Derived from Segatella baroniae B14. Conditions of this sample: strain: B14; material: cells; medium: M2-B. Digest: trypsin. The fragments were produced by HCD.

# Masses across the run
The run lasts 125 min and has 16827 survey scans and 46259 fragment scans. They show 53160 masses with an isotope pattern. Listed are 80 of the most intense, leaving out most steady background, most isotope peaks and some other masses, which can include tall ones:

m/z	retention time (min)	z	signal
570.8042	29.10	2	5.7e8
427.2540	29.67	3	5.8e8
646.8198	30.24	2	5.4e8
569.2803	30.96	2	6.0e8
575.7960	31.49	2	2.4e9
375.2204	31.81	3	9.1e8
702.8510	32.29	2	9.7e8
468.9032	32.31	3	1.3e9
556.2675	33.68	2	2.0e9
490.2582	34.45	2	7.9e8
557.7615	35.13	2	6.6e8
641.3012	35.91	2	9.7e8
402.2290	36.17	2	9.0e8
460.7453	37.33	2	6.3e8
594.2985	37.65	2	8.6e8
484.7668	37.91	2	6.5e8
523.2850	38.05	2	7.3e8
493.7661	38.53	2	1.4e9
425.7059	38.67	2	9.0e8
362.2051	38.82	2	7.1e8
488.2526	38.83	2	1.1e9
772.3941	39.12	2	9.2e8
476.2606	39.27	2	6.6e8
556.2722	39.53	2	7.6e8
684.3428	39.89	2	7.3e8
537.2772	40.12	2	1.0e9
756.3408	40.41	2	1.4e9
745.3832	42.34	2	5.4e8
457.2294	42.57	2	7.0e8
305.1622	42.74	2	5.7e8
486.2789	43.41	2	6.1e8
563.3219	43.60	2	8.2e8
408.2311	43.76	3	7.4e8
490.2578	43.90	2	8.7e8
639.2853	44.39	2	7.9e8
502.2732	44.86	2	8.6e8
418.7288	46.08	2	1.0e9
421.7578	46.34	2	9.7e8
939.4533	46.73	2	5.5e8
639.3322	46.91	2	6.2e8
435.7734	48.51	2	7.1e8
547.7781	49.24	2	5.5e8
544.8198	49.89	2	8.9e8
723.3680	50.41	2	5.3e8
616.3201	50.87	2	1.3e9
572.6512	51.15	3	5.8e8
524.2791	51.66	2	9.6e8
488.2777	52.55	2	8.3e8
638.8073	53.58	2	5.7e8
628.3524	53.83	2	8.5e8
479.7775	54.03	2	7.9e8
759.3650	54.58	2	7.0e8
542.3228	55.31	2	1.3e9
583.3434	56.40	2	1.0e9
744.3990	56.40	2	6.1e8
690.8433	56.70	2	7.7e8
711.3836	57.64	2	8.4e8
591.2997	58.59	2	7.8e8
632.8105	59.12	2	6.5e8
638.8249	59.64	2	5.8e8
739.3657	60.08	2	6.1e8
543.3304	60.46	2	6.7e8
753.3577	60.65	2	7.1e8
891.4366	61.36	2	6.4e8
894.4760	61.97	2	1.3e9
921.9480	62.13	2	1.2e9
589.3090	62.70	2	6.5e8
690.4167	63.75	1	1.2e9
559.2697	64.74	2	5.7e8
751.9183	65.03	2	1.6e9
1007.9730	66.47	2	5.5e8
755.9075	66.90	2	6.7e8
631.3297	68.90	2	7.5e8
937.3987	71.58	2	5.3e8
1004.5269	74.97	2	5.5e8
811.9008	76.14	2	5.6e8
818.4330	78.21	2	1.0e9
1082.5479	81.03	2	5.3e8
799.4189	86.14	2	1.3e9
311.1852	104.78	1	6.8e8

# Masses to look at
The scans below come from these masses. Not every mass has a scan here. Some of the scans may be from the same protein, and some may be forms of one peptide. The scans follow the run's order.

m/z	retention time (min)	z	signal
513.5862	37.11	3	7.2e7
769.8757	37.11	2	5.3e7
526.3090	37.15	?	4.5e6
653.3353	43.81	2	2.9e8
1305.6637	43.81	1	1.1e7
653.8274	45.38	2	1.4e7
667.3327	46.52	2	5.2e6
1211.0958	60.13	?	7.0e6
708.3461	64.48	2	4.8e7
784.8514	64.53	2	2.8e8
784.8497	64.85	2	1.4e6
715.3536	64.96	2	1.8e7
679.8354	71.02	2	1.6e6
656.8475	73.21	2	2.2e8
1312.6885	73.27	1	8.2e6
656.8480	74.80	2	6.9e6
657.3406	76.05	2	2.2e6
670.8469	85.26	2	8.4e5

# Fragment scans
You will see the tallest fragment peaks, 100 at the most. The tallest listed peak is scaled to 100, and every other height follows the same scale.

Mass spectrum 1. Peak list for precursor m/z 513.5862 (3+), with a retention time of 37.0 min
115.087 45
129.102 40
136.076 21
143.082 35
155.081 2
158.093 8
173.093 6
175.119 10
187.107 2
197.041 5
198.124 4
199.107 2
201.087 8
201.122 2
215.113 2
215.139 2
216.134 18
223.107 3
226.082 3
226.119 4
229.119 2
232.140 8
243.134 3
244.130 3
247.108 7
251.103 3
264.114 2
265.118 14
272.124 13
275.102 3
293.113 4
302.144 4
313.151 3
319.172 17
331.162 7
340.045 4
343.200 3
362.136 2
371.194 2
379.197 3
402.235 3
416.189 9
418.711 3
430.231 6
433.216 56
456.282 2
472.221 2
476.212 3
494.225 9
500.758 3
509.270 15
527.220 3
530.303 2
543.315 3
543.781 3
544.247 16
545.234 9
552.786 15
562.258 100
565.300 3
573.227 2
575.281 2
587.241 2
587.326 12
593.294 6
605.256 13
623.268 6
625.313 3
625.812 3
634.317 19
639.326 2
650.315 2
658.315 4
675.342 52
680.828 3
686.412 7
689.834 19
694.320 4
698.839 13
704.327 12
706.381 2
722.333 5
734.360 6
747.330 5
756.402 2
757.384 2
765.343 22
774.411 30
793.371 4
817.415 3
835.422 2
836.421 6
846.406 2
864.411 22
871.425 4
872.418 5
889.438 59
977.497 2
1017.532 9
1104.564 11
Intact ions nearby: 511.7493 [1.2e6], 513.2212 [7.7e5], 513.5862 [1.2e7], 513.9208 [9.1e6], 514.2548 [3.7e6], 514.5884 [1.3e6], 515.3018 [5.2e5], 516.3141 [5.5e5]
Explained peaks: 115.087 (a2) | 136.076 (imm. Y) | 143.082 (b2) | 158.093 (y1-NH3) | 173.093 (int AE-CO) | 175.119 (y1) | 198.124 (int SK-H2O) | 201.087 (int AE) | 215.113 (y2-NH3) | 215.139 (int IE-CO) | 216.134 (int SK) | 223.107 (int YS-CO) | 232.140 (y2) | 243.134 (int IE) | 244.130 (a3) | 251.103 (int YS) | 265.118 (int EY-CO) | 272.124 (b3) | 275.102 (int EY-H2O) | 293.113 (int EY) | 302.144 (y3-NH3) | 313.151 (int SKD-H2O) | 319.172 (y3) | 331.162 (int SKD) | 343.200 (int KDV) | 379.197 (y7-NH3 2+) | 416.189 (y4-NH3) | 430.231 (int SKDV) | 433.216 (y4) | 456.282 (int KDVI) | 494.225 (int YSKD) | 500.758 (y9-NH3 2+) | 509.270 (y9 2+) | 543.781 (y10-H2O 2+) | 544.247 (y5-H2O) | 545.234 (y5-NH3) | 552.786 (y10 2+) | 562.258 (y5) | 625.313 (y11-H2O 2+) | 625.812 (y11-H2O 2+ iso1) | 634.317 (y11 2+) | 650.315 (b6) | 658.315 (y6-NH3) | 675.342 (y6) | 689.834 (y12-H2O 2+) | 698.839 (y12 2+) | 734.360 (y13 2+) | 747.330 (b7-H2O) | 756.402 (y7-H2O) | 757.384 (y7-NH3) | 765.343 (b7) | 774.411 (y7) | 836.421 (a8) | 846.406 (b8-H2O) | 864.411 (b8) | 871.425 (y8-H2O) | 872.418 (y8-NH3) | 889.438 (y8) | 977.497 (b9) | 1017.532 (y9) | 1104.564 (y10)
Putative peptide: AAEYSKDVIENSGR (99%)
From: Putative lipoprotein (PBR_0364, D8DY15, Segatella baroniae)

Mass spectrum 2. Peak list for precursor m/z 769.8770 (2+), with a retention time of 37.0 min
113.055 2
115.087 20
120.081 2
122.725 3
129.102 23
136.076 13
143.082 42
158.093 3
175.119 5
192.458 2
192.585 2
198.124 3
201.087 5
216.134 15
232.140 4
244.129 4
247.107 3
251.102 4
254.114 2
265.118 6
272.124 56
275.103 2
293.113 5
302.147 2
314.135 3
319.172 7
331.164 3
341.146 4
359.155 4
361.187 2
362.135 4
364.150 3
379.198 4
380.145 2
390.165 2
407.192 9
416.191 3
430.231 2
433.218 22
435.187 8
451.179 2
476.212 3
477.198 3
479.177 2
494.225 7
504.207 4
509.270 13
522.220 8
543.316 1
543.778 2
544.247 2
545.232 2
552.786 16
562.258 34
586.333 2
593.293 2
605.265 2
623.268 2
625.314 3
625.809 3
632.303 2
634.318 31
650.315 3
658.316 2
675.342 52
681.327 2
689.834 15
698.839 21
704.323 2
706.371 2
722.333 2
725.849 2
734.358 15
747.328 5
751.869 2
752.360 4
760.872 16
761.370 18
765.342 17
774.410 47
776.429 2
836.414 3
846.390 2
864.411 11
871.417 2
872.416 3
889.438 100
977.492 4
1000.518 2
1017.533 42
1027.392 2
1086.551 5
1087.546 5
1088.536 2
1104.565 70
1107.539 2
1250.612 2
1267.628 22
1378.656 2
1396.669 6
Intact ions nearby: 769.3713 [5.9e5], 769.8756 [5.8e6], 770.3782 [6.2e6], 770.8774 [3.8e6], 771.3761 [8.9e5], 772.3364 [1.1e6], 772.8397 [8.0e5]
Same neutral mass as scan 1, at another charge and at about the same time. The peaks in common include scan 1's y8, y9, y9 2+, y10, y10 2+, y11 2+, y12 2+ and y13 2+.
Explained peaks: 115.087 (a2) | 136.076 (imm. Y) | 143.082 (b2) | 158.093 (y1-NH3) | 175.119 (y1) | 198.124 (int SK-H2O) | 201.087 (int AE) | 216.134 (int SK) | 232.140 (y2) | 244.129 (a3) | 251.102 (int YS) | 254.114 (b3-H2O) | 265.118 (int EY-CO) | 272.124 (b3) | 275.103 (int EY-H2O) | 293.113 (int EY) | 302.147 (y3-NH3) | 319.172 (y3) | 331.164 (int SKD) | 362.135 (int EYS-H2O) | 364.150 (int AEY) | 379.198 (y7-NH3 2+) | 380.145 (int EYS) | 407.192 (a4) | 416.191 (y4-NH3) | 430.231 (int SKDV) | 433.218 (y4) | 435.187 (b4) | 451.179 (int AEYS) | 494.225 (a5) | 504.207 (b5-H2O) | 509.270 (y9 2+) | 522.220 (b5) | 543.778 (y10-H2O 2+) | 544.247 (y5-H2O) | 545.232 (y5-NH3) | 552.786 (y10 2+) | 562.258 (y5) | 625.314 (y11-H2O 2+) | 625.809 (y11-NH3 2+) | 632.303 (b6-H2O) | 634.318 (y11 2+) | 650.315 (b6) | 658.316 (y6-NH3) | 675.342 (y6) | 689.834 (y12-H2O 2+) | 698.839 (y12 2+) | 725.849 (y13-NH3 2+) | 734.358 (y13 2+) | 747.328 (b7-H2O) | 760.872 (p-H2O 2+) | 761.370 (p-NH3 2+) | 765.342 (b7) | 774.410 (y7) | 836.414 (a8) | 864.411 (b8) | 872.416 (y8-NH3) | 889.438 (y8) | 977.492 (b9) | 1017.533 (y9) | 1086.551 (y10-H2O) | 1087.546 (y10-NH3) | 1088.536 (b10-H2O) | 1104.565 (y10) | 1250.612 (y11-NH3) | 1267.628 (y11) | 1378.656 (y12-H2O) | 1396.669 (y12)
Putative peptide: AAEYSKDVIENSGR (99%)
From: Putative lipoprotein (PBR_0364, D8DY15, Segatella baroniae)

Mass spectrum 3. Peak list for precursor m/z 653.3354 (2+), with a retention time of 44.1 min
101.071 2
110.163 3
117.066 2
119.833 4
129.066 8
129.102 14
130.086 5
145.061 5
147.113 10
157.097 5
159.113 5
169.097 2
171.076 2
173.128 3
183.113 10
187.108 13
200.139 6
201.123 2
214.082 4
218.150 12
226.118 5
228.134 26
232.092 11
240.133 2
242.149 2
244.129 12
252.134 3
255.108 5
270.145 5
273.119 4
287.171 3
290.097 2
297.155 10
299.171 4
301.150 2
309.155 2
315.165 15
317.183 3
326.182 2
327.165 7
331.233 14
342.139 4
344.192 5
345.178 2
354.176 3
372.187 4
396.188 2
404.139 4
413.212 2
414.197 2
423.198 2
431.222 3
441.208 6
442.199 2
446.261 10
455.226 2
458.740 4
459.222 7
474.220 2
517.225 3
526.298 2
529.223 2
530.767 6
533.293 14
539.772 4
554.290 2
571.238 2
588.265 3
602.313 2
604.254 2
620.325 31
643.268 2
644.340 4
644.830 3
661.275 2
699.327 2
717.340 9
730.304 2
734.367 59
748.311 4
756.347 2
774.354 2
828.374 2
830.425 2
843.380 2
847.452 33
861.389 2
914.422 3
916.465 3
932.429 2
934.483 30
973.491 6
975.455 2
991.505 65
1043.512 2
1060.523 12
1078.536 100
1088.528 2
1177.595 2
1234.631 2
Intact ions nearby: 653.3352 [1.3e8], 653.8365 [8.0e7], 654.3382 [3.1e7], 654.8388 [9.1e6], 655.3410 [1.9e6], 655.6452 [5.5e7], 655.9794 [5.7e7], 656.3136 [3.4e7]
Explained peaks: 101.071 (a2) | 117.066 (int SG-CO) | 129.066 (b2) | 129.102 (y1-H2O) | 130.086 (y1-NH3) | 145.061 (int SG) | 147.113 (y1) | 157.097 (int GV) | 159.113 (int VS-CO) | 169.097 (int VS-H2O) | 187.108 (int VS) | 200.139 (a3) | 201.123 (y2-NH3) | 214.082 (int SGS-H2O) | 218.150 (y2) | 226.118 (int GVS-H2O) | 228.134 (b3) | 232.092 (int SGS) | 244.129 (int GVS) | 287.171 (a4) | 290.097 (int SSD) | 297.155 (b4-H2O) | 301.150 (int GVSG) | 315.165 (b4) | 331.233 (y3) | 344.192 (a5) | 345.178 (int SGSL) | 354.176 (b5-H2O) | 372.187 (b5) | 404.139 (int NSSD) | 431.222 (a6) | 441.208 (b6-H2O) | 446.261 (y4) | 458.740 (y9-H2O 2+) | 459.222 (b6) | 530.767 (y11-H2O 2+) | 533.293 (y5) | 539.772 (y11 2+) | 554.290 (b7-H2O) | 602.313 (y6-H2O) | 620.325 (y6) | 717.340 (y7-NH3) | 734.367 (y7) | 756.347 (b9-NH3) | 830.425 (y8-NH3) | 843.380 (b10-NH3) | 847.452 (y8) | 916.465 (y9-H2O) | 934.483 (y9) | 973.491 (y10-H2O) | 991.505 (y10) | 1060.523 (y11-H2O) | 1078.536 (y11) | 1088.528 (b12) | 1177.595 (y12) | 1234.631 (y13)
Putative peptide: AGVSGSLNSSDLAK (99%)
From: Putative lipoprotein (PBR_0364, D8DY15, Segatella baroniae)

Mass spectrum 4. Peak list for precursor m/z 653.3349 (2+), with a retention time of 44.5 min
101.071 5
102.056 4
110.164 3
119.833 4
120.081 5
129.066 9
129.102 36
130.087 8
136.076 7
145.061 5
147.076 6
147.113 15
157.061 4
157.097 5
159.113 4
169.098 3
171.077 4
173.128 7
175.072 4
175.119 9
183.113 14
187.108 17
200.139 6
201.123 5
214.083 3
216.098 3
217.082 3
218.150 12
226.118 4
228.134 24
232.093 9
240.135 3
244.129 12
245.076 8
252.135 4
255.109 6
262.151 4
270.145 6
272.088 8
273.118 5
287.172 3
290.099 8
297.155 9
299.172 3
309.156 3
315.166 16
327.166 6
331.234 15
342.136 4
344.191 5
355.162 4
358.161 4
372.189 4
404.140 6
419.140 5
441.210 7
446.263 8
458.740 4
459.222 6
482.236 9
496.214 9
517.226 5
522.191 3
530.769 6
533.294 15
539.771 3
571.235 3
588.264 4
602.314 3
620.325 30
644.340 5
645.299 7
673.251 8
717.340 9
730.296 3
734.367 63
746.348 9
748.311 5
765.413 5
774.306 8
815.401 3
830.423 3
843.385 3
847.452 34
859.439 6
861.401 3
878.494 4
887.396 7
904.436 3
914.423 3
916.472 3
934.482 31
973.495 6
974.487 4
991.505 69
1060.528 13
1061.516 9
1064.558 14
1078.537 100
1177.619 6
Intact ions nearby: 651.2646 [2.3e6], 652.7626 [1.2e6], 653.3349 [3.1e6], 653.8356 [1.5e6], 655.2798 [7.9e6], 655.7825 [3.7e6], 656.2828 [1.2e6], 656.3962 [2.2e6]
The same precursor as scan 3 and at about the same time. Shared peaks include scan 3's y5, y6, y7, y8, y9, y10, y11 and y11 2+.
Explained peaks: 101.071 (a2) | 129.066 (b2) | 129.102 (y1-H2O) | 130.087 (y1-NH3) | 145.061 (int SG) | 147.076 (int SS-CO) | 147.113 (y1) | 157.061 (int SS-H2O) | 157.097 (int GV) | 159.113 (int VS-CO) | 169.098 (int VS-H2O) | 175.072 (int SS) | 187.108 (int VS) | 200.139 (a3) | 201.123 (y2-NH3) | 214.083 (int SGS-H2O) | 218.150 (y2) | 226.118 (int GVS-H2O) | 228.134 (b3) | 232.093 (int SGS) | 244.129 (int GVS) | 272.088 (int SSD-H2O) | 287.172 (a4) | 290.099 (int SSD) | 297.155 (b4-H2O) | 315.166 (b4) | 331.234 (y3) | 344.191 (a5) | 372.189 (b5) | 404.140 (int NSSD) | 441.210 (b6-H2O) | 446.263 (y4) | 458.740 (y9-H2O 2+) | 459.222 (b6) | 530.769 (y11-H2O 2+) | 533.294 (y5) | 539.771 (y11 2+) | 602.314 (y6-H2O) | 620.325 (y6) | 717.340 (y7-NH3) | 734.367 (y7) | 830.423 (y8-NH3) | 843.385 (b10-NH3) | 847.452 (y8) | 916.472 (y9-H2O) | 934.482 (y9) | 973.495 (y10-H2O) | 974.487 (y10-NH3) | 991.505 (y10) | 1060.528 (y11-H2O) | 1061.516 (y11-NH3) | 1078.537 (y11)
Putative peptide: AGVSGSLNSSDLAK (99%)
From: Putative lipoprotein (PBR_0364, D8DY15, Segatella baroniae)

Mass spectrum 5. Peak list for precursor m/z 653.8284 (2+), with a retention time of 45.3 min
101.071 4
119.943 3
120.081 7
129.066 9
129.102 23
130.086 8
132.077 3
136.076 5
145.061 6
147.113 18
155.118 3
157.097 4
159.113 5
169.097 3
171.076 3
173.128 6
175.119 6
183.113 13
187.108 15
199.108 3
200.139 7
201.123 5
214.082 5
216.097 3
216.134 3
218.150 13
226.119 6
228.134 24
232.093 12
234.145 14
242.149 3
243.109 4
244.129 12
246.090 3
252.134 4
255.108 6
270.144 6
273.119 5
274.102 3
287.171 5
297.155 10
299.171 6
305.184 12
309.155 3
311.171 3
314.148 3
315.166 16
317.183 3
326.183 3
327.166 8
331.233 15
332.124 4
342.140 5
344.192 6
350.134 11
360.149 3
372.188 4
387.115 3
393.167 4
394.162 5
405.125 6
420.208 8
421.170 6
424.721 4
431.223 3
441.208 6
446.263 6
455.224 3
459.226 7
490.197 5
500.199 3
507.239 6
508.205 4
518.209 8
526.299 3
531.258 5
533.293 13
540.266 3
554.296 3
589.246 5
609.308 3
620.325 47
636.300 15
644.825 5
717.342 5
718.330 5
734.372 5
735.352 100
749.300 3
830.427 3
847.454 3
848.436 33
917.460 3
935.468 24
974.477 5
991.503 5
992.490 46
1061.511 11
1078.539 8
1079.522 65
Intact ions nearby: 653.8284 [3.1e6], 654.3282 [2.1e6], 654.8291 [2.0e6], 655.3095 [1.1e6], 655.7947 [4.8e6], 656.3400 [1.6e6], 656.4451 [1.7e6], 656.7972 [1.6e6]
Relative to scan 3, this peptide measures about 0.99 Da heavier. Recurring here: scan 3's b4, b5, y1, y2, y3, y4, y5 and y6. Moved by the same mass: scan 3's y7 to 735.352, y8 to 848.436, y9 to 935.468, y10 to 992.490, y11 to 1079.522.
Explained peaks: 101.071 (a2) | 129.066 (b2) | 129.102 (y1-H2O) | 130.086 (y1-NH3) | 145.061 (int SG) | 147.113 (y1) | 157.097 (int GV) | 159.113 (int VS-CO) | 169.097 (int VS-H2O) | 187.108 (int VS) | 200.139 (a3) | 201.123 (y2-NH3) | 214.082 (int SGS-H2O) | 218.150 (y2) | 226.119 (int GVS-H2O) | 228.134 (b3) | 232.093 (int SGS) | 244.129 (int GVS) | 287.171 (a4) | 297.155 (b4-H2O) | 315.166 (b4) | 331.233 (y3) | 344.192 (a5) | 372.188 (b5) | 405.125 (int N[Deamidated]SSD) | 424.721 (y8 2+) | 441.208 (b6-H2O) | 446.263 (y4) | 531.258 (y11-H2O 2+) | 533.293 (y5) | 540.266 (y11 2+) | 554.296 (b7-H2O) | 609.308 (y13-H2O 2+) | 620.325 (y6) | 644.825 (p-H2O 2+) | 717.342 (y7-H2O) | 718.330 (y7-NH3) | 735.352 (y7) | 830.427 (y8-H2O) | 848.436 (y8) | 917.460 (y9-H2O) | 935.468 (y9) | 974.477 (y10-H2O) | 992.490 (y10) | 1061.511 (y11-H2O) | 1079.522 (y11)
Putative peptide: AGVSGSLN[Deamidated]SSDLAK (99%)
From: Putative lipoprotein (PBR_0364, D8DY15, Segatella baroniae)

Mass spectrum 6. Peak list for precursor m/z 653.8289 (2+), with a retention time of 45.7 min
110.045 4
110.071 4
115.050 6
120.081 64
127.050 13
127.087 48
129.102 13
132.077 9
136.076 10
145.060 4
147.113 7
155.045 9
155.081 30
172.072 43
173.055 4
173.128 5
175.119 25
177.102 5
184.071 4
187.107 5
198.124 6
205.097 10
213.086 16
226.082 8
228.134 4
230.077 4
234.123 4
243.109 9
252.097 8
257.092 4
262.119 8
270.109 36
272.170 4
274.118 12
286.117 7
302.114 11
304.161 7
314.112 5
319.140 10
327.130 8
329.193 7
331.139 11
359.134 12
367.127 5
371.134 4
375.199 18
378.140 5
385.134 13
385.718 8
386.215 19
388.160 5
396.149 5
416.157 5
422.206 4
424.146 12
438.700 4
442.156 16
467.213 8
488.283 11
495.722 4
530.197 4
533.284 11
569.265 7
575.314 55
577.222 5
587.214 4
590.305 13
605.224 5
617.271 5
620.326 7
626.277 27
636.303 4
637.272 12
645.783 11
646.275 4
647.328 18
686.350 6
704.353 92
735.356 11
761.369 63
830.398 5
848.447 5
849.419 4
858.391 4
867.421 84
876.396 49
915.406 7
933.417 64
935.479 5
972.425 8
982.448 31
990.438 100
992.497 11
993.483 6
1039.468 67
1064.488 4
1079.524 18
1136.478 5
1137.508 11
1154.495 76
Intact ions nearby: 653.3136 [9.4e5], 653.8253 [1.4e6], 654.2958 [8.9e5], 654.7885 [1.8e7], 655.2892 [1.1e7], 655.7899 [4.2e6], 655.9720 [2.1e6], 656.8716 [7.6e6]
The same precursor as scan 5 and at about the same time. Recurring here: that scan's y1, y5, y6, y7, y8, y9, y10 and y11.
Explained peaks: 129.102 (y1-H2O) | 147.113 (y1) | 228.134 (b3) | 533.284 (y5) | 620.326 (y6) | 735.356 (y7) | 848.447 (y8) | 935.479 (y9) | 992.497 (y10) | 1079.524 (y11)
Putative peptide: AGVSGSLN[Deamidated]SSDLAK (80%)
From: Putative lipoprotein (PBR_0364, D8DY15, Segatella baroniae), if the peptide is right

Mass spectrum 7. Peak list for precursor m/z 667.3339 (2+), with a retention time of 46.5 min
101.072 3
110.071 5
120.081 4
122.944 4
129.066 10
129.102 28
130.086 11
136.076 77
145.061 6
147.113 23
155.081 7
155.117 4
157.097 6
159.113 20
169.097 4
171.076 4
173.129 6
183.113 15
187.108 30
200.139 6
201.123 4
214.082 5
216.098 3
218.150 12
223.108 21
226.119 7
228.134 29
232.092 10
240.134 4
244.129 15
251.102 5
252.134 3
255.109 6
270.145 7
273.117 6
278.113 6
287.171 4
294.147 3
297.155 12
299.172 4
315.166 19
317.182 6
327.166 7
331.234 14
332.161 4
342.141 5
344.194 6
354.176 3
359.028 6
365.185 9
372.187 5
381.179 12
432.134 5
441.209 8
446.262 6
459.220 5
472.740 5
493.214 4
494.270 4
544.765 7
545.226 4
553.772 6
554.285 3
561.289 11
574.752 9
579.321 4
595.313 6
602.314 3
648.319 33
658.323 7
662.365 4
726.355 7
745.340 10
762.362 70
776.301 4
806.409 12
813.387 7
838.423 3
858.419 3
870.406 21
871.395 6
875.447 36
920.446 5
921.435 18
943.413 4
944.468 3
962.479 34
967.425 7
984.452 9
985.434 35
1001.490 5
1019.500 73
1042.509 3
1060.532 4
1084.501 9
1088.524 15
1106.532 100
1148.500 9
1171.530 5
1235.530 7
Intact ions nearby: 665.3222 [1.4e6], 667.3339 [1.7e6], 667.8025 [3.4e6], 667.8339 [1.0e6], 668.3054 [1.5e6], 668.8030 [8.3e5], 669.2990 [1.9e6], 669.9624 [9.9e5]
Relative to scan 3, the neutral mass is about 28.00 Da heavier. Shared peaks include scan 3's b3, b4, b5, b6, y1, y2, y3 and y4. Shifted by that mass: scan 3's y5 to 561.289, y6 to 648.319, y7 to 762.362, y8 to 875.447, y9 to 962.479.
Explained peaks: 101.072 (a2) | 129.066 (b2) | 129.102 (y1-H2O) | 130.086 (y1-NH3) | 145.061 (int SG) | 147.113 (y1) | 157.097 (int GV) | 159.113 (int VS-CO) | 169.097 (int VS-H2O) | 187.108 (int VS) | 200.139 (a3) | 201.123 (y2-NH3) | 214.082 (int SGS-H2O) | 218.150 (y2) | 226.119 (int GVS-H2O) | 228.134 (b3) | 232.092 (int SGS) | 244.129 (int GVS) | 287.171 (a4) | 297.155 (b4-H2O) | 315.166 (b4) | 331.234 (y3) | 344.194 (a5) | 354.176 (b5-H2O) | 372.187 (b5) | 432.134 (int NSS[Formyl]D) | 441.209 (b6-H2O) | 446.262 (y4) | 459.220 (b6) | 472.740 (y9-H2O 2+) | 544.765 (y11-H2O 2+) | 553.772 (y11 2+) | 561.289 (y5) | 648.319 (y6) | 658.323 (p-H2O 2+) | 745.340 (y7-NH3) | 762.362 (y7) | 858.419 (y8-NH3) | 875.447 (y8) | 944.468 (y9-H2O) | 962.479 (y9) | 1001.490 (y10-H2O) | 1019.500 (y10) | 1088.524 (y11-H2O) | 1106.532 (y11)
Putative peptide: AGVSGSLNSS[Formyl]DLAK (85%)
From: Putative lipoprotein (PBR_0364, D8DY15, Segatella baroniae)

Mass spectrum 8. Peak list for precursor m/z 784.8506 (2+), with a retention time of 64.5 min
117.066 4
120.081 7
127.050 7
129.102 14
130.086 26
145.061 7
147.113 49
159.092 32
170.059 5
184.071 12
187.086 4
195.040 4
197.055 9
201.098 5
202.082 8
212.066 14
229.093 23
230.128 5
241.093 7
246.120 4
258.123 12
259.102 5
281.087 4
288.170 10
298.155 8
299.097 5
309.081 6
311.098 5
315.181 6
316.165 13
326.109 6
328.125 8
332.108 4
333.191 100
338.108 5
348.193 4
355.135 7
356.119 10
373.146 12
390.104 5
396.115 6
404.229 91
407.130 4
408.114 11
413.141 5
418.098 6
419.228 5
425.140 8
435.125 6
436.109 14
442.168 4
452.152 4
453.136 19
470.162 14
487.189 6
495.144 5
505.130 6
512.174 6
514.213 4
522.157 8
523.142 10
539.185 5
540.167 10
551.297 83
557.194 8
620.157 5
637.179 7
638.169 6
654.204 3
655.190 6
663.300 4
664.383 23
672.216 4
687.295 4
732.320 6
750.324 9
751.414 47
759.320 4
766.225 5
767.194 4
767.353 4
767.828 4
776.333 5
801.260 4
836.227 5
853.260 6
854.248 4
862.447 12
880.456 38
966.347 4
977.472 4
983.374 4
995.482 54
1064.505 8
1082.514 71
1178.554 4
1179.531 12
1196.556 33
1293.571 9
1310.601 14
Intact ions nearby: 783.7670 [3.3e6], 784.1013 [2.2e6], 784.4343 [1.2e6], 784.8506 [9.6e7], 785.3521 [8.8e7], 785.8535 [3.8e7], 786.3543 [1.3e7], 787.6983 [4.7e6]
Explained peaks: 117.066 (a2) | 120.081 (imm. F) | 127.050 (b2-H2O) | 129.102 (y1-H2O) | 130.086 (y1-NH3) | 145.061 (b2) | 147.113 (y1) | 159.092 (imm. W) | 184.071 (int SN-H2O) | 201.098 (int NN-CO) | 202.082 (int SN) | 229.093 (int NN) | 230.128 (int AW-CO) | 241.093 (b3-H2O) | 258.123 (int AW) | 259.102 (b3) | 315.181 (y2-H2O) | 316.165 (y2-NH3) | 332.108 (int SDE) | 333.191 (y2) | 348.193 (int SLF) | 355.135 (b4-H2O) | 356.119 (b4-NH3) | 373.146 (b4) | 404.229 (y3) | 419.228 (int SLFA) | 470.162 (b5-NH3) | 487.189 (b5) | 551.297 (y4) | 557.194 (b6-NH3) | 664.383 (y5) | 672.216 (b7-NH3) | 751.414 (y6) | 776.333 (p-NH3 2+) | 801.260 (b8-NH3) | 862.447 (y7-H2O) | 880.456 (y7) | 977.472 (y8-H2O) | 995.482 (y8) | 1064.505 (y9-H2O) | 1082.514 (y9) | 1178.554 (y10-H2O) | 1179.531 (y10-NH3) | 1196.556 (y10) | 1293.571 (y11-NH3) | 1310.601 (y11)
Putative peptide: GSNNNSDESLFAWK (99%)
From: Putative lipoprotein (PBR_0364, D8DY15, Segatella baroniae)

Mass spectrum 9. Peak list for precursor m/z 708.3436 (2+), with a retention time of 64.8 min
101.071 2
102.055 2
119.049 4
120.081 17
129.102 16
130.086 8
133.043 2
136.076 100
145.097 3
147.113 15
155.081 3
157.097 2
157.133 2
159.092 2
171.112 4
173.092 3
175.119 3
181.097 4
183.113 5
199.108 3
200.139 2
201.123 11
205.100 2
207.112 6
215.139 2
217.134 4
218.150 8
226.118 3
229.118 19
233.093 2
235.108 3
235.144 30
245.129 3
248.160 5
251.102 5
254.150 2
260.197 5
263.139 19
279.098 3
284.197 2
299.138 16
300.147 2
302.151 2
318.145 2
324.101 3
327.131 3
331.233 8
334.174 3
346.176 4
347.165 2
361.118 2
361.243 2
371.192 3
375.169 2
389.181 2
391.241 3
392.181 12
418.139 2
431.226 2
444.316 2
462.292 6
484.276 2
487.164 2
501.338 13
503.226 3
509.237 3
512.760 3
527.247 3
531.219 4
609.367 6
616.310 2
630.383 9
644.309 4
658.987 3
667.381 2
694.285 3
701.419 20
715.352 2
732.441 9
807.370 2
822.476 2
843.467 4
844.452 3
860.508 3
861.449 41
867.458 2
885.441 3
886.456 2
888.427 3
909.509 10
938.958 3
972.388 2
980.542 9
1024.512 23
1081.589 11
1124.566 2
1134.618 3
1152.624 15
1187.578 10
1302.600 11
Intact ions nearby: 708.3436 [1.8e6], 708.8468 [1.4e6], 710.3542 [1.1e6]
Explained peaks: 102.055 (imm. E) | 129.102 (y1-H2O) | 130.086 (y1-NH3) | 133.043 (imm. C(cam)) | 136.076 (imm. Y) | 147.113 (y1) | 171.112 (int GL) | 200.139 (y2-H2O) | 201.123 (a2) | 218.150 (y2) | 229.118 (b2) | 251.102 (int DY-CO) | 279.098 (int DY) | 284.197 (int GLL) | 299.138 (int YY-CO) | 324.101 (int YC[Carbamidomethyl]) | 327.131 (int YY) | 331.233 (y3) | 361.118 (int C[Carbamidomethyl]AE) | 371.192 (int AEGL) | 392.181 (b3) | 418.139 (int C[Carbamidomethyl]AEG) | 431.226 (y8 2+) | 444.316 (y4) | 487.164 (int YYC[Carbamidomethyl]) | 501.338 (y5) | 512.760 (y9 2+) | 630.383 (y6) | 701.419 (y7) | 861.449 (y8) | 972.388 (b8) | 1024.512 (y9) | 1187.578 (y10) | 1302.600 (y11)
Putative peptide: IDYYC[Carbamidomethyl]AEGLLAK (99%)
From: Putative lipoprotein (PBR_0364, D8DY15, Segatella baroniae)
Likely interfering peptide: VYATASNVFTITK [z=2] - 248.160 (y2) | 263.139 (b2) | 334.174 (b3) | 361.243 (y3) | 462.292 (y4) | 822.476 (y7) | 909.509 (y8) | 980.542 (y9) | 1081.589 (y10) | 1152.624 (y11)

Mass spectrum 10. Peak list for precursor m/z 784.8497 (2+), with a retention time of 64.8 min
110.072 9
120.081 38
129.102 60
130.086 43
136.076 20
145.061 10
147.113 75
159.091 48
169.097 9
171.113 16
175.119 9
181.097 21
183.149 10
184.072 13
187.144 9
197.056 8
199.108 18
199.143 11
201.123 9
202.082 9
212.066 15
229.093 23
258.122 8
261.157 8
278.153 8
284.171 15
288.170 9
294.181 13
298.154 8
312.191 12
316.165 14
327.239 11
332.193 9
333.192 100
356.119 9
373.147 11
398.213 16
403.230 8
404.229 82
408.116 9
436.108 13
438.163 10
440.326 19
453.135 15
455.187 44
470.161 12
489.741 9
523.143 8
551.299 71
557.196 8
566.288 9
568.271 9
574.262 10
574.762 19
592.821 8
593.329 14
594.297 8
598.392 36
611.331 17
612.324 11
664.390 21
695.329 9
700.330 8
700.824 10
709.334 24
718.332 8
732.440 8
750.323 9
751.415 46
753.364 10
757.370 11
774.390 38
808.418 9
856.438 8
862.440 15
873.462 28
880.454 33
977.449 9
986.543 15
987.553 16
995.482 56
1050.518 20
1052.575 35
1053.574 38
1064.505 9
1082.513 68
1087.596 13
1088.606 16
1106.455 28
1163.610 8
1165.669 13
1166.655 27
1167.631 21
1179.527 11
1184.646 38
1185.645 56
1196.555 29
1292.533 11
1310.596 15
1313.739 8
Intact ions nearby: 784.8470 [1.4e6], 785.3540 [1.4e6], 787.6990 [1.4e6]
The same precursor as scan 8 and at about the same time. Shared peaks include scan 8's y3, y4, y6, y7, y8, y9, y10 and y11.
Explained peaks: 120.081 (imm. F) | 129.102 (y1-H2O) | 130.086 (y1-NH3) | 145.061 (b2) | 147.113 (y1) | 159.091 (imm. W) | 184.072 (int SN-H2O) | 201.123 (int SL) | 202.082 (int SN) | 229.093 (int NN) | 258.122 (int AW) | 261.157 (int LF) | 316.165 (y2-NH3) | 333.192 (y2) | 356.119 (b4-NH3) | 373.147 (b4) | 404.229 (y3) | 470.161 (b5-NH3) | 551.299 (y4) | 557.196 (b6-NH3) | 751.415 (y6) | 862.440 (y7-H2O) | 880.454 (y7) | 995.482 (y8) | 1064.505 (y9-H2O) | 1082.513 (y9) | 1179.527 (y10-NH3) | 1196.555 (y10) | 1310.596 (y11)
Putative peptide: GSNNNSDESLFAWK (99%)
From: Putative lipoprotein (PBR_0364, D8DY15, Segatella baroniae)
Likely interfering peptide: KVVISAPAGNDLPTIVYNVNHK [z=3] - 284.171 (y2) | 327.239 (b3) | 398.213 (y3) | 440.326 (b4) | 598.392 (b6) | 774.390 (y6) | 873.462 (y7) | 986.543 (y8) | 1052.575 (b11) | 1184.646 (y10)

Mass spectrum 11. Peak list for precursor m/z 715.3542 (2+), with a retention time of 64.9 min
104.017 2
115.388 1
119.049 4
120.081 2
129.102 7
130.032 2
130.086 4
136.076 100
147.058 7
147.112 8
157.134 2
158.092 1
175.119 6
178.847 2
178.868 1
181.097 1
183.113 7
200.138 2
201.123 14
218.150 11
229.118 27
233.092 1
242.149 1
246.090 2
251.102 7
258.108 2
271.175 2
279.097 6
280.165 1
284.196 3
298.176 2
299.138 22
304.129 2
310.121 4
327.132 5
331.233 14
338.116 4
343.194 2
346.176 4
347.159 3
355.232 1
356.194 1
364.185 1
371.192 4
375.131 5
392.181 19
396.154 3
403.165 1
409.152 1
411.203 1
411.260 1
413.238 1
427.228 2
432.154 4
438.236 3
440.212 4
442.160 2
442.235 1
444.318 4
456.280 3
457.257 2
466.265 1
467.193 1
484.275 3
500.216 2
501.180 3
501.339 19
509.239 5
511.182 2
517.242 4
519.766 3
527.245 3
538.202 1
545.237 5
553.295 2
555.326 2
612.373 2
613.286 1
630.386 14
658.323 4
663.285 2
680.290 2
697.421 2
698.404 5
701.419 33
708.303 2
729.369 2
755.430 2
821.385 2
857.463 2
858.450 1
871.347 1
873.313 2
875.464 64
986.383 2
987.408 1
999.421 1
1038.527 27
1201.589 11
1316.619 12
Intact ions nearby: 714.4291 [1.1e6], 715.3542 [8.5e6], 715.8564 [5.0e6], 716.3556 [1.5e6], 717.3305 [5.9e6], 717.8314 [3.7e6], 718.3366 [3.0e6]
Against scan 9, this peptide measures about 14.02 Da heavier. The peaks in common include that scan's b3, y1, y2, y3, y4, y5, y6 and y7. Shifted by that mass, divided by the ion's charge: scan 9's y8 to 875.464, y8 2+ to 438.236, y9 to 1038.527, y9 2+ to 519.766, y10 to 1201.589.
Explained peaks: 129.102 (y1-H2O) | 130.086 (y1-NH3) | 136.076 (imm. Y) | 147.112 (y1) | 200.138 (y2-H2O) | 201.123 (a2) | 218.150 (y2) | 229.118 (b2) | 246.090 (int C[Propionamide]A) | 251.102 (int DY-CO) | 258.108 (int AEG) | 279.097 (int DY) | 284.196 (int GLL) | 299.138 (int YY-CO) | 310.121 (int YC[Propionamide]-CO) | 327.132 (int YY) | 331.233 (y3) | 338.116 (int YC[Propionamide]) | 355.232 (int GLLA) | 364.185 (a3) | 371.192 (int AEGL) | 375.131 (int C[Propionamide]AE) | 392.181 (b3) | 409.152 (int YC[Propionamide]A) | 413.238 (int EGLL) | 432.154 (int C[Propionamide]AEG) | 438.236 (y8 2+) | 442.160 (int DYY) | 444.318 (y4) | 501.180 (int YYC[Propionamide]) | 501.339 (y5) | 519.766 (y9 2+) | 612.373 (y6-H2O) | 630.386 (y6) | 701.419 (y7) | 875.464 (y8) | 986.383 (b8) | 1038.527 (y9) | 1201.589 (y10) | 1316.619 (y11)
Putative peptide: IDYYC[Propionamide]AEGLLAK (90%)
From: Putative lipoprotein (PBR_0364, D8DY15, Segatella baroniae)

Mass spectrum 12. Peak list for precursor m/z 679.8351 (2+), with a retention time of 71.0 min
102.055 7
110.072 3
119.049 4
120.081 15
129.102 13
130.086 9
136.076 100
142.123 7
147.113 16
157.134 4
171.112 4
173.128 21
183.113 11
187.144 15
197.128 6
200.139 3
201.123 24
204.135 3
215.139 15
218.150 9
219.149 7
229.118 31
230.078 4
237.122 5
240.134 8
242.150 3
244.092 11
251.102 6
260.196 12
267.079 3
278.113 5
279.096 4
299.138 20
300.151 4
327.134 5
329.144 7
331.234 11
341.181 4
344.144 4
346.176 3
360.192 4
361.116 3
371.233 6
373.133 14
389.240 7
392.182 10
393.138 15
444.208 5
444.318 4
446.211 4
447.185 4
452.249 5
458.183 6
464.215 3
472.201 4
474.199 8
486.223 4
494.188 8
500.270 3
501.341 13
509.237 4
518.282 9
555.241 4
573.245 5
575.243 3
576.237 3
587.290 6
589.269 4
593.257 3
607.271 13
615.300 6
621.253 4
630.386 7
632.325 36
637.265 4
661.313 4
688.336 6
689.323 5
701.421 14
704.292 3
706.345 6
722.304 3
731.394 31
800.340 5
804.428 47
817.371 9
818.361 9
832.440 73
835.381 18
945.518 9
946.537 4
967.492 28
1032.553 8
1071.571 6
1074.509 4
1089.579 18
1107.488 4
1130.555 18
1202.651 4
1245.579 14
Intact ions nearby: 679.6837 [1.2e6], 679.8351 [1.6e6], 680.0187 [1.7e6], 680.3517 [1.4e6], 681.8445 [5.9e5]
Against scan 9, the neutral mass is about 57.02 Da lighter. Recurring here: that scan's b3, y1, y2, y3, y4, y5, y6 and y7. Shifted by that mass: scan 9's y8 to 804.428, y9 to 967.492, y10 to 1130.555, y11 to 1245.579.
Explained peaks: 102.055 (imm. E) | 129.102 (y1-H2O) | 130.086 (y1-NH3) | 136.076 (imm. Y) | 147.113 (y1) | 200.139 (y2-H2O) | 201.123 (a2) | 218.150 (y2) | 229.118 (b2) | 331.234 (y3) | 361.116 (int CAEG) | 392.182 (b3) | 444.318 (y4) | 501.341 (y5) | 555.241 (b4) | 630.386 (y6) | 701.421 (y7) | 804.428 (y8) | 967.492 (y9) | 1130.555 (y10) | 1245.579 (y11)
Putative peptide: IDYYCAEGLLAK (99%)
From: Putative lipoprotein (PBR_0364, D8DY15, Segatella baroniae)

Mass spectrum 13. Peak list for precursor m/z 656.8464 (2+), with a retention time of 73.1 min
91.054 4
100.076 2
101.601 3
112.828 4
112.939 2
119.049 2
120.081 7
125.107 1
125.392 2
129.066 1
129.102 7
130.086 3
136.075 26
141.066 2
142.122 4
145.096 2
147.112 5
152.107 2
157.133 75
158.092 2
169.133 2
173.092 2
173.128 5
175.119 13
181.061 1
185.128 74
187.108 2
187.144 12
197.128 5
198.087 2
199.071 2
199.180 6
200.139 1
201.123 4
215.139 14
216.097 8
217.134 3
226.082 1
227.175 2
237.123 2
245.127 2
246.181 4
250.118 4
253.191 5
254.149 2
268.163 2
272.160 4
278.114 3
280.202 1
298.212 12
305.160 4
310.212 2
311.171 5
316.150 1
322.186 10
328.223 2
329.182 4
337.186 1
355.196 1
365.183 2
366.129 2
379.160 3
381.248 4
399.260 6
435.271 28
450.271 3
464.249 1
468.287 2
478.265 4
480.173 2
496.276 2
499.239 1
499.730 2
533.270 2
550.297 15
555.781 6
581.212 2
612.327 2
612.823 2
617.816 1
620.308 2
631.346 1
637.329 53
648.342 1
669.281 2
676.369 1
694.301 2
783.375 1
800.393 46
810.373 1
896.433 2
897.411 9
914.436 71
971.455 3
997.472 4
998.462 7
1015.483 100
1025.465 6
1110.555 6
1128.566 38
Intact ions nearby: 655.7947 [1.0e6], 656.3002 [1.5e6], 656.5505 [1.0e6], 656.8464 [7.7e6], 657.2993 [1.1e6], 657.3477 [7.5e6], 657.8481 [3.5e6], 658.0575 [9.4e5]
Explained peaks: 120.081 (imm. F) | 136.075 (imm. Y) | 157.133 (a2) | 158.092 (y1-NH3) | 175.119 (y1) | 185.128 (b2) | 187.144 (int LT-CO) | 197.128 (int LT-H2O) | 198.087 (int TN-H2O) | 199.180 (int LL-CO) | 215.139 (int LT) | 216.097 (int TN) | 227.175 (int LL) | 250.118 (int NY-CO) | 278.114 (int NY) | 280.202 (b3-H2O) | 298.212 (b3) | 305.160 (y2-NH3) | 310.212 (int LLT-H2O) | 311.171 (int LTN-H2O) | 316.150 (int SDI) | 322.186 (y2) | 328.223 (int LLT) | 329.182 (int LTN) | 366.129 (int YSD) | 379.160 (int TNY) | 381.248 (b4-H2O) | 399.260 (b4) | 435.271 (y3) | 480.173 (int NYSD) | 496.276 (b5-NH3) | 499.239 (y8-H2O 2+) | 499.730 (y8-NH3 2+) | 533.270 (y4-NH3) | 550.297 (y4) | 555.781 (y9-H2O 2+) | 612.327 (y10-H2O 2+) | 612.823 (y10-H2O 2+ iso1) | 620.308 (y5-NH3) | 637.329 (y5) | 676.369 (b6) | 800.393 (y6) | 896.433 (y7-H2O) | 897.411 (y7-NH3) | 914.436 (y7) | 997.472 (y8-H2O) | 998.462 (y8-NH3) | 1015.483 (y8) | 1110.555 (y9-H2O) | 1128.566 (y9)
Putative peptide: ALLTNYSDIFR (99%)
From: Putative lipoprotein (PBR_0364, D8DY15, Segatella baroniae)

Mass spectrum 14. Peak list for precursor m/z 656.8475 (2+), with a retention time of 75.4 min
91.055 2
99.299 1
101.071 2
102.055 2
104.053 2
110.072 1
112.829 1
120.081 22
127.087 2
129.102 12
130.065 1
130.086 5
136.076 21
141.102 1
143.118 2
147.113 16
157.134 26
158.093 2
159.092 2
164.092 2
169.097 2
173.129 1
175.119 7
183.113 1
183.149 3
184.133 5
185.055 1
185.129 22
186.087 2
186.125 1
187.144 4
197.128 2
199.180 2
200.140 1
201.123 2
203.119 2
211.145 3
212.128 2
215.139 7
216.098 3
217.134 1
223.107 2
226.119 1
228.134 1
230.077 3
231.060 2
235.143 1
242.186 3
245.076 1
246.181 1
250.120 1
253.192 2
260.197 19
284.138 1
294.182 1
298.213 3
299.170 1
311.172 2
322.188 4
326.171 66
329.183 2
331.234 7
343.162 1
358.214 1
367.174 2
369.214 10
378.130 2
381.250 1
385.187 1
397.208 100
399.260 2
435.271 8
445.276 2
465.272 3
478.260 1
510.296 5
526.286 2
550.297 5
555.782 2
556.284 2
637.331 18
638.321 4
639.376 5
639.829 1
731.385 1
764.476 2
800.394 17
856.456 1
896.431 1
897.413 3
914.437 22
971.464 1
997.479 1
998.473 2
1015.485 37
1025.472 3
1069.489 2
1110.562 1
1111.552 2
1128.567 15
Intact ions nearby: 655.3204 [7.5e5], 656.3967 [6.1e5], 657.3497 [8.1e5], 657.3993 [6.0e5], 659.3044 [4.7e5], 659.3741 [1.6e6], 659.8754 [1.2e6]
The same precursor as scan 13, but 2 min later. Shared peaks include scan 13's y2, y3, y4, y5, y6, y7, y8 and y9.
Explained peaks: 120.081 (imm. F) | 136.076 (imm. Y) | 157.134 (a2) | 158.093 (y1-NH3) | 175.119 (y1) | 185.129 (b2) | 298.213 (b3) | 311.172 (int LTN-H2O) | 322.188 (y2) | 329.183 (int LTN) | 381.250 (b4-H2O) | 399.260 (b4) | 435.271 (y3) | 550.297 (y4) | 555.782 (y9-H2O 2+) | 556.284 (y9-H2O 2+ iso1) | 637.331 (y5) | 800.394 (y6) | 896.431 (y7-H2O) | 897.413 (y7-NH3) | 914.437 (y7) | 997.479 (y8-H2O) | 1015.485 (y8) | 1110.562 (y9-H2O) | 1111.552 (y9-NH3) | 1128.567 (y9)
Putative peptide: ALLTNYSDIFR (99%)
From: Putative lipoprotein (PBR_0364, D8DY15, Segatella baroniae)

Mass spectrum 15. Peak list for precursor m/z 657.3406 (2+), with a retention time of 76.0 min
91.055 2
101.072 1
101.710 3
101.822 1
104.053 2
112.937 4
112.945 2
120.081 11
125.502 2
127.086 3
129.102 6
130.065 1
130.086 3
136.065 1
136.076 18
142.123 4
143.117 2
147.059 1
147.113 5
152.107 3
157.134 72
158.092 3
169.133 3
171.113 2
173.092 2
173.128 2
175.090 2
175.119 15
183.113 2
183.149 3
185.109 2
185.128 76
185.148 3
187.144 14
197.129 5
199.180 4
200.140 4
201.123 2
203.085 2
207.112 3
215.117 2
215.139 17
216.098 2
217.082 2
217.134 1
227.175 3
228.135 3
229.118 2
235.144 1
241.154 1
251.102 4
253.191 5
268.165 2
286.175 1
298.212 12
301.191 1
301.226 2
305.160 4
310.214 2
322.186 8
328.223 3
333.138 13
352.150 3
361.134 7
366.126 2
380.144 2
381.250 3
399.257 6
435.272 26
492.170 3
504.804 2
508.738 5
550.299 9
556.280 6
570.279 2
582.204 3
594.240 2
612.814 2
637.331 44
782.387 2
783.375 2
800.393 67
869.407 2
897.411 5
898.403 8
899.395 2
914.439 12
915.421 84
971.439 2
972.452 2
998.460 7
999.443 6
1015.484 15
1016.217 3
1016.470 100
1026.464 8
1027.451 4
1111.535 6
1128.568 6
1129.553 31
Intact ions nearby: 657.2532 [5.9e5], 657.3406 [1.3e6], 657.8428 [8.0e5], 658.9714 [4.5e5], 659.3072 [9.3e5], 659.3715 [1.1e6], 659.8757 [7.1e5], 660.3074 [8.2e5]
Against scan 14, the neutral mass is about 0.99 Da heavier. Shared peaks include scan 14's b3, b4, y1, y2, y3, y4, y5 and y6. Moved by the same mass: scan 14's y7 to 915.421, y8 to 1016.470, y9 to 1129.553.
Explained peaks: 120.081 (imm. F) | 136.076 (imm. Y) | 157.134 (a2) | 158.092 (y1-NH3) | 175.119 (y1) | 185.128 (b2) | 187.144 (int LT-CO) | 197.129 (int LT-H2O) | 199.180 (int LL-CO) | 201.123 (int DI-CO) | 215.139 (int LT) | 217.082 (int TN[Deamidated]) | 227.175 (int LL) | 229.118 (int DI) | 251.102 (int YS) | 298.212 (b3) | 305.160 (y2-NH3) | 310.214 (int LLT-H2O) | 322.186 (y2) | 328.223 (int LLT) | 366.126 (int N[Deamidated]YS) | 380.144 (int TN[Deamidated]Y) | 381.250 (b4-H2O) | 399.257 (b4) | 435.272 (y3) | 508.738 (y8 2+) | 550.299 (y4) | 556.280 (y9-H2O 2+) | 612.814 (y10-H2O 2+) | 637.331 (y5) | 782.387 (y6-H2O) | 783.375 (y6-NH3) | 800.393 (y6) | 897.411 (y7-H2O) | 915.421 (y7) | 998.460 (y8-H2O) | 999.443 (y8-NH3) | 1016.470 (y8) | 1111.535 (y9-H2O) | 1129.553 (y9)
Putative peptide: ALLTN[Deamidated]YSDIFR (99%)
From: Putative lipoprotein (PBR_0364, D8DY15, Segatella baroniae)

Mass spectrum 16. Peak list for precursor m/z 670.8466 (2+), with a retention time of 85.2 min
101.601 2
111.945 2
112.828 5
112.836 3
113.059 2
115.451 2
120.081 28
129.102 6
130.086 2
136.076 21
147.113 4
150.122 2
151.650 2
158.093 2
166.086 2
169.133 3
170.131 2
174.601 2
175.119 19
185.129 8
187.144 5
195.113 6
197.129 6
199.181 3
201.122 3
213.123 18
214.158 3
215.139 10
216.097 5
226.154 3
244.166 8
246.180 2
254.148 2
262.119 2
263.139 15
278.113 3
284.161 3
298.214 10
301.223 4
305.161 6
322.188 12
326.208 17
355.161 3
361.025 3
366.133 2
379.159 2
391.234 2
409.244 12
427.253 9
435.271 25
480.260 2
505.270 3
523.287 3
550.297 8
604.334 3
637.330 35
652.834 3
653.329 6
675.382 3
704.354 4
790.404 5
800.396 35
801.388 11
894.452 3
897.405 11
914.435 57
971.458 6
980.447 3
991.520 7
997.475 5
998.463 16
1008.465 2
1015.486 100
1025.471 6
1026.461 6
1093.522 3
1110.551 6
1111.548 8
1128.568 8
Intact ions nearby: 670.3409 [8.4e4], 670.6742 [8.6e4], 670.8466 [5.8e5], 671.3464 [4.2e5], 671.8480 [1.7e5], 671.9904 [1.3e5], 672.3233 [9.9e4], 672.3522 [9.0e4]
Relative to scan 14, this peptide measures about 28.00 Da heavier. The peaks in common include scan 14's y2, y3, y4, y5, y6, y7, y8 and y9. Shifted by that mass: scan 14's b2 to 213.123, b3 to 326.208, b4 to 427.253.
Explained peaks: 120.081 (imm. F) | 136.076 (imm. Y) | 158.093 (y1-NH3) | 175.119 (y1) | 185.129 (a2) | 187.144 (int LT-CO) | 195.113 (b2-H2O) | 197.129 (int LT-H2O) | 213.123 (b2) | 215.139 (int LT) | 216.097 (int TN) | 278.113 (int NY) | 298.214 (a3) | 305.161 (y2-NH3) | 322.188 (y2) | 326.208 (b3) | 379.159 (int TNY) | 409.244 (b4-H2O) | 427.253 (b4) | 435.271 (y3) | 523.287 (b5-H2O) | 550.297 (y4) | 637.330 (y5) | 704.354 (b6) | 800.396 (y6) | 897.405 (y7-NH3) | 914.435 (y7) | 997.475 (y8-H2O) | 998.463 (y8-NH3) | 1015.486 (y8) | 1110.551 (y9-H2O) | 1111.548 (y9-NH3) | 1128.568 (y9)
Putative peptide: [Formyl]-ALLTNYSDIFR (85%)
From: Putative lipoprotein (PBR_0364, D8DY15, Segatella baroniae)

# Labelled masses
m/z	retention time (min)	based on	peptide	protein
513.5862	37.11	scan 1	AAEYSKDVIENSGR	Putative lipoprotein (D8DY15)
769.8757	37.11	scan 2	AAEYSKDVIENSGR	Putative lipoprotein (D8DY15)
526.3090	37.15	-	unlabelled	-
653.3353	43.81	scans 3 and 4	AGVSGSLNSSDLAK	Putative lipoprotein (D8DY15)
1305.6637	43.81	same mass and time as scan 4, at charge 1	AGVSGSLNSSDLAK	Putative lipoprotein (D8DY15)
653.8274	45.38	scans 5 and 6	AGVSGSLN[Deamidated]SSDLAK	Putative lipoprotein (D8DY15)
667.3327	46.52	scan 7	AGVSGSLNSS[Formyl]DLAK	Putative lipoprotein (D8DY15)
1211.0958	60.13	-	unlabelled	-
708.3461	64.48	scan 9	IDYYC[Carbamidomethyl]AEGLLAK	Putative lipoprotein (D8DY15)
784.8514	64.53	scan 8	GSNNNSDESLFAWK	Putative lipoprotein (D8DY15)
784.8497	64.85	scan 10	GSNNNSDESLFAWK	Putative lipoprotein (D8DY15)
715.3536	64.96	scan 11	IDYYC[Propionamide]AEGLLAK	Putative lipoprotein (D8DY15)
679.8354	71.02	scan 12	IDYYCAEGLLAK	Putative lipoprotein (D8DY15)
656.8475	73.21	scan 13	ALLTNYSDIFR	Putative lipoprotein (D8DY15)
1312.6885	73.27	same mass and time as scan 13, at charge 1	ALLTNYSDIFR	Putative lipoprotein (D8DY15)
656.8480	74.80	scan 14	ALLTNYSDIFR	Putative lipoprotein (D8DY15)
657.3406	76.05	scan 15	ALLTN[Deamidated]YSDIFR	Putative lipoprotein (D8DY15)
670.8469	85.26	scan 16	[Formyl]-ALLTNYSDIFR	Putative lipoprotein (D8DY15)

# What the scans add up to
- Scans 1, 2, 3, 4, 5, 7, 8, 9, 10, 11, 12, 13, 14, 15 and 16: 5 peptides of Putative lipoprotein (PBR_0364, D8DY15, Segatella baroniae). These scans cover residues 202-213 and 219-271 of its 585 residues. Scan 6 may belong here too.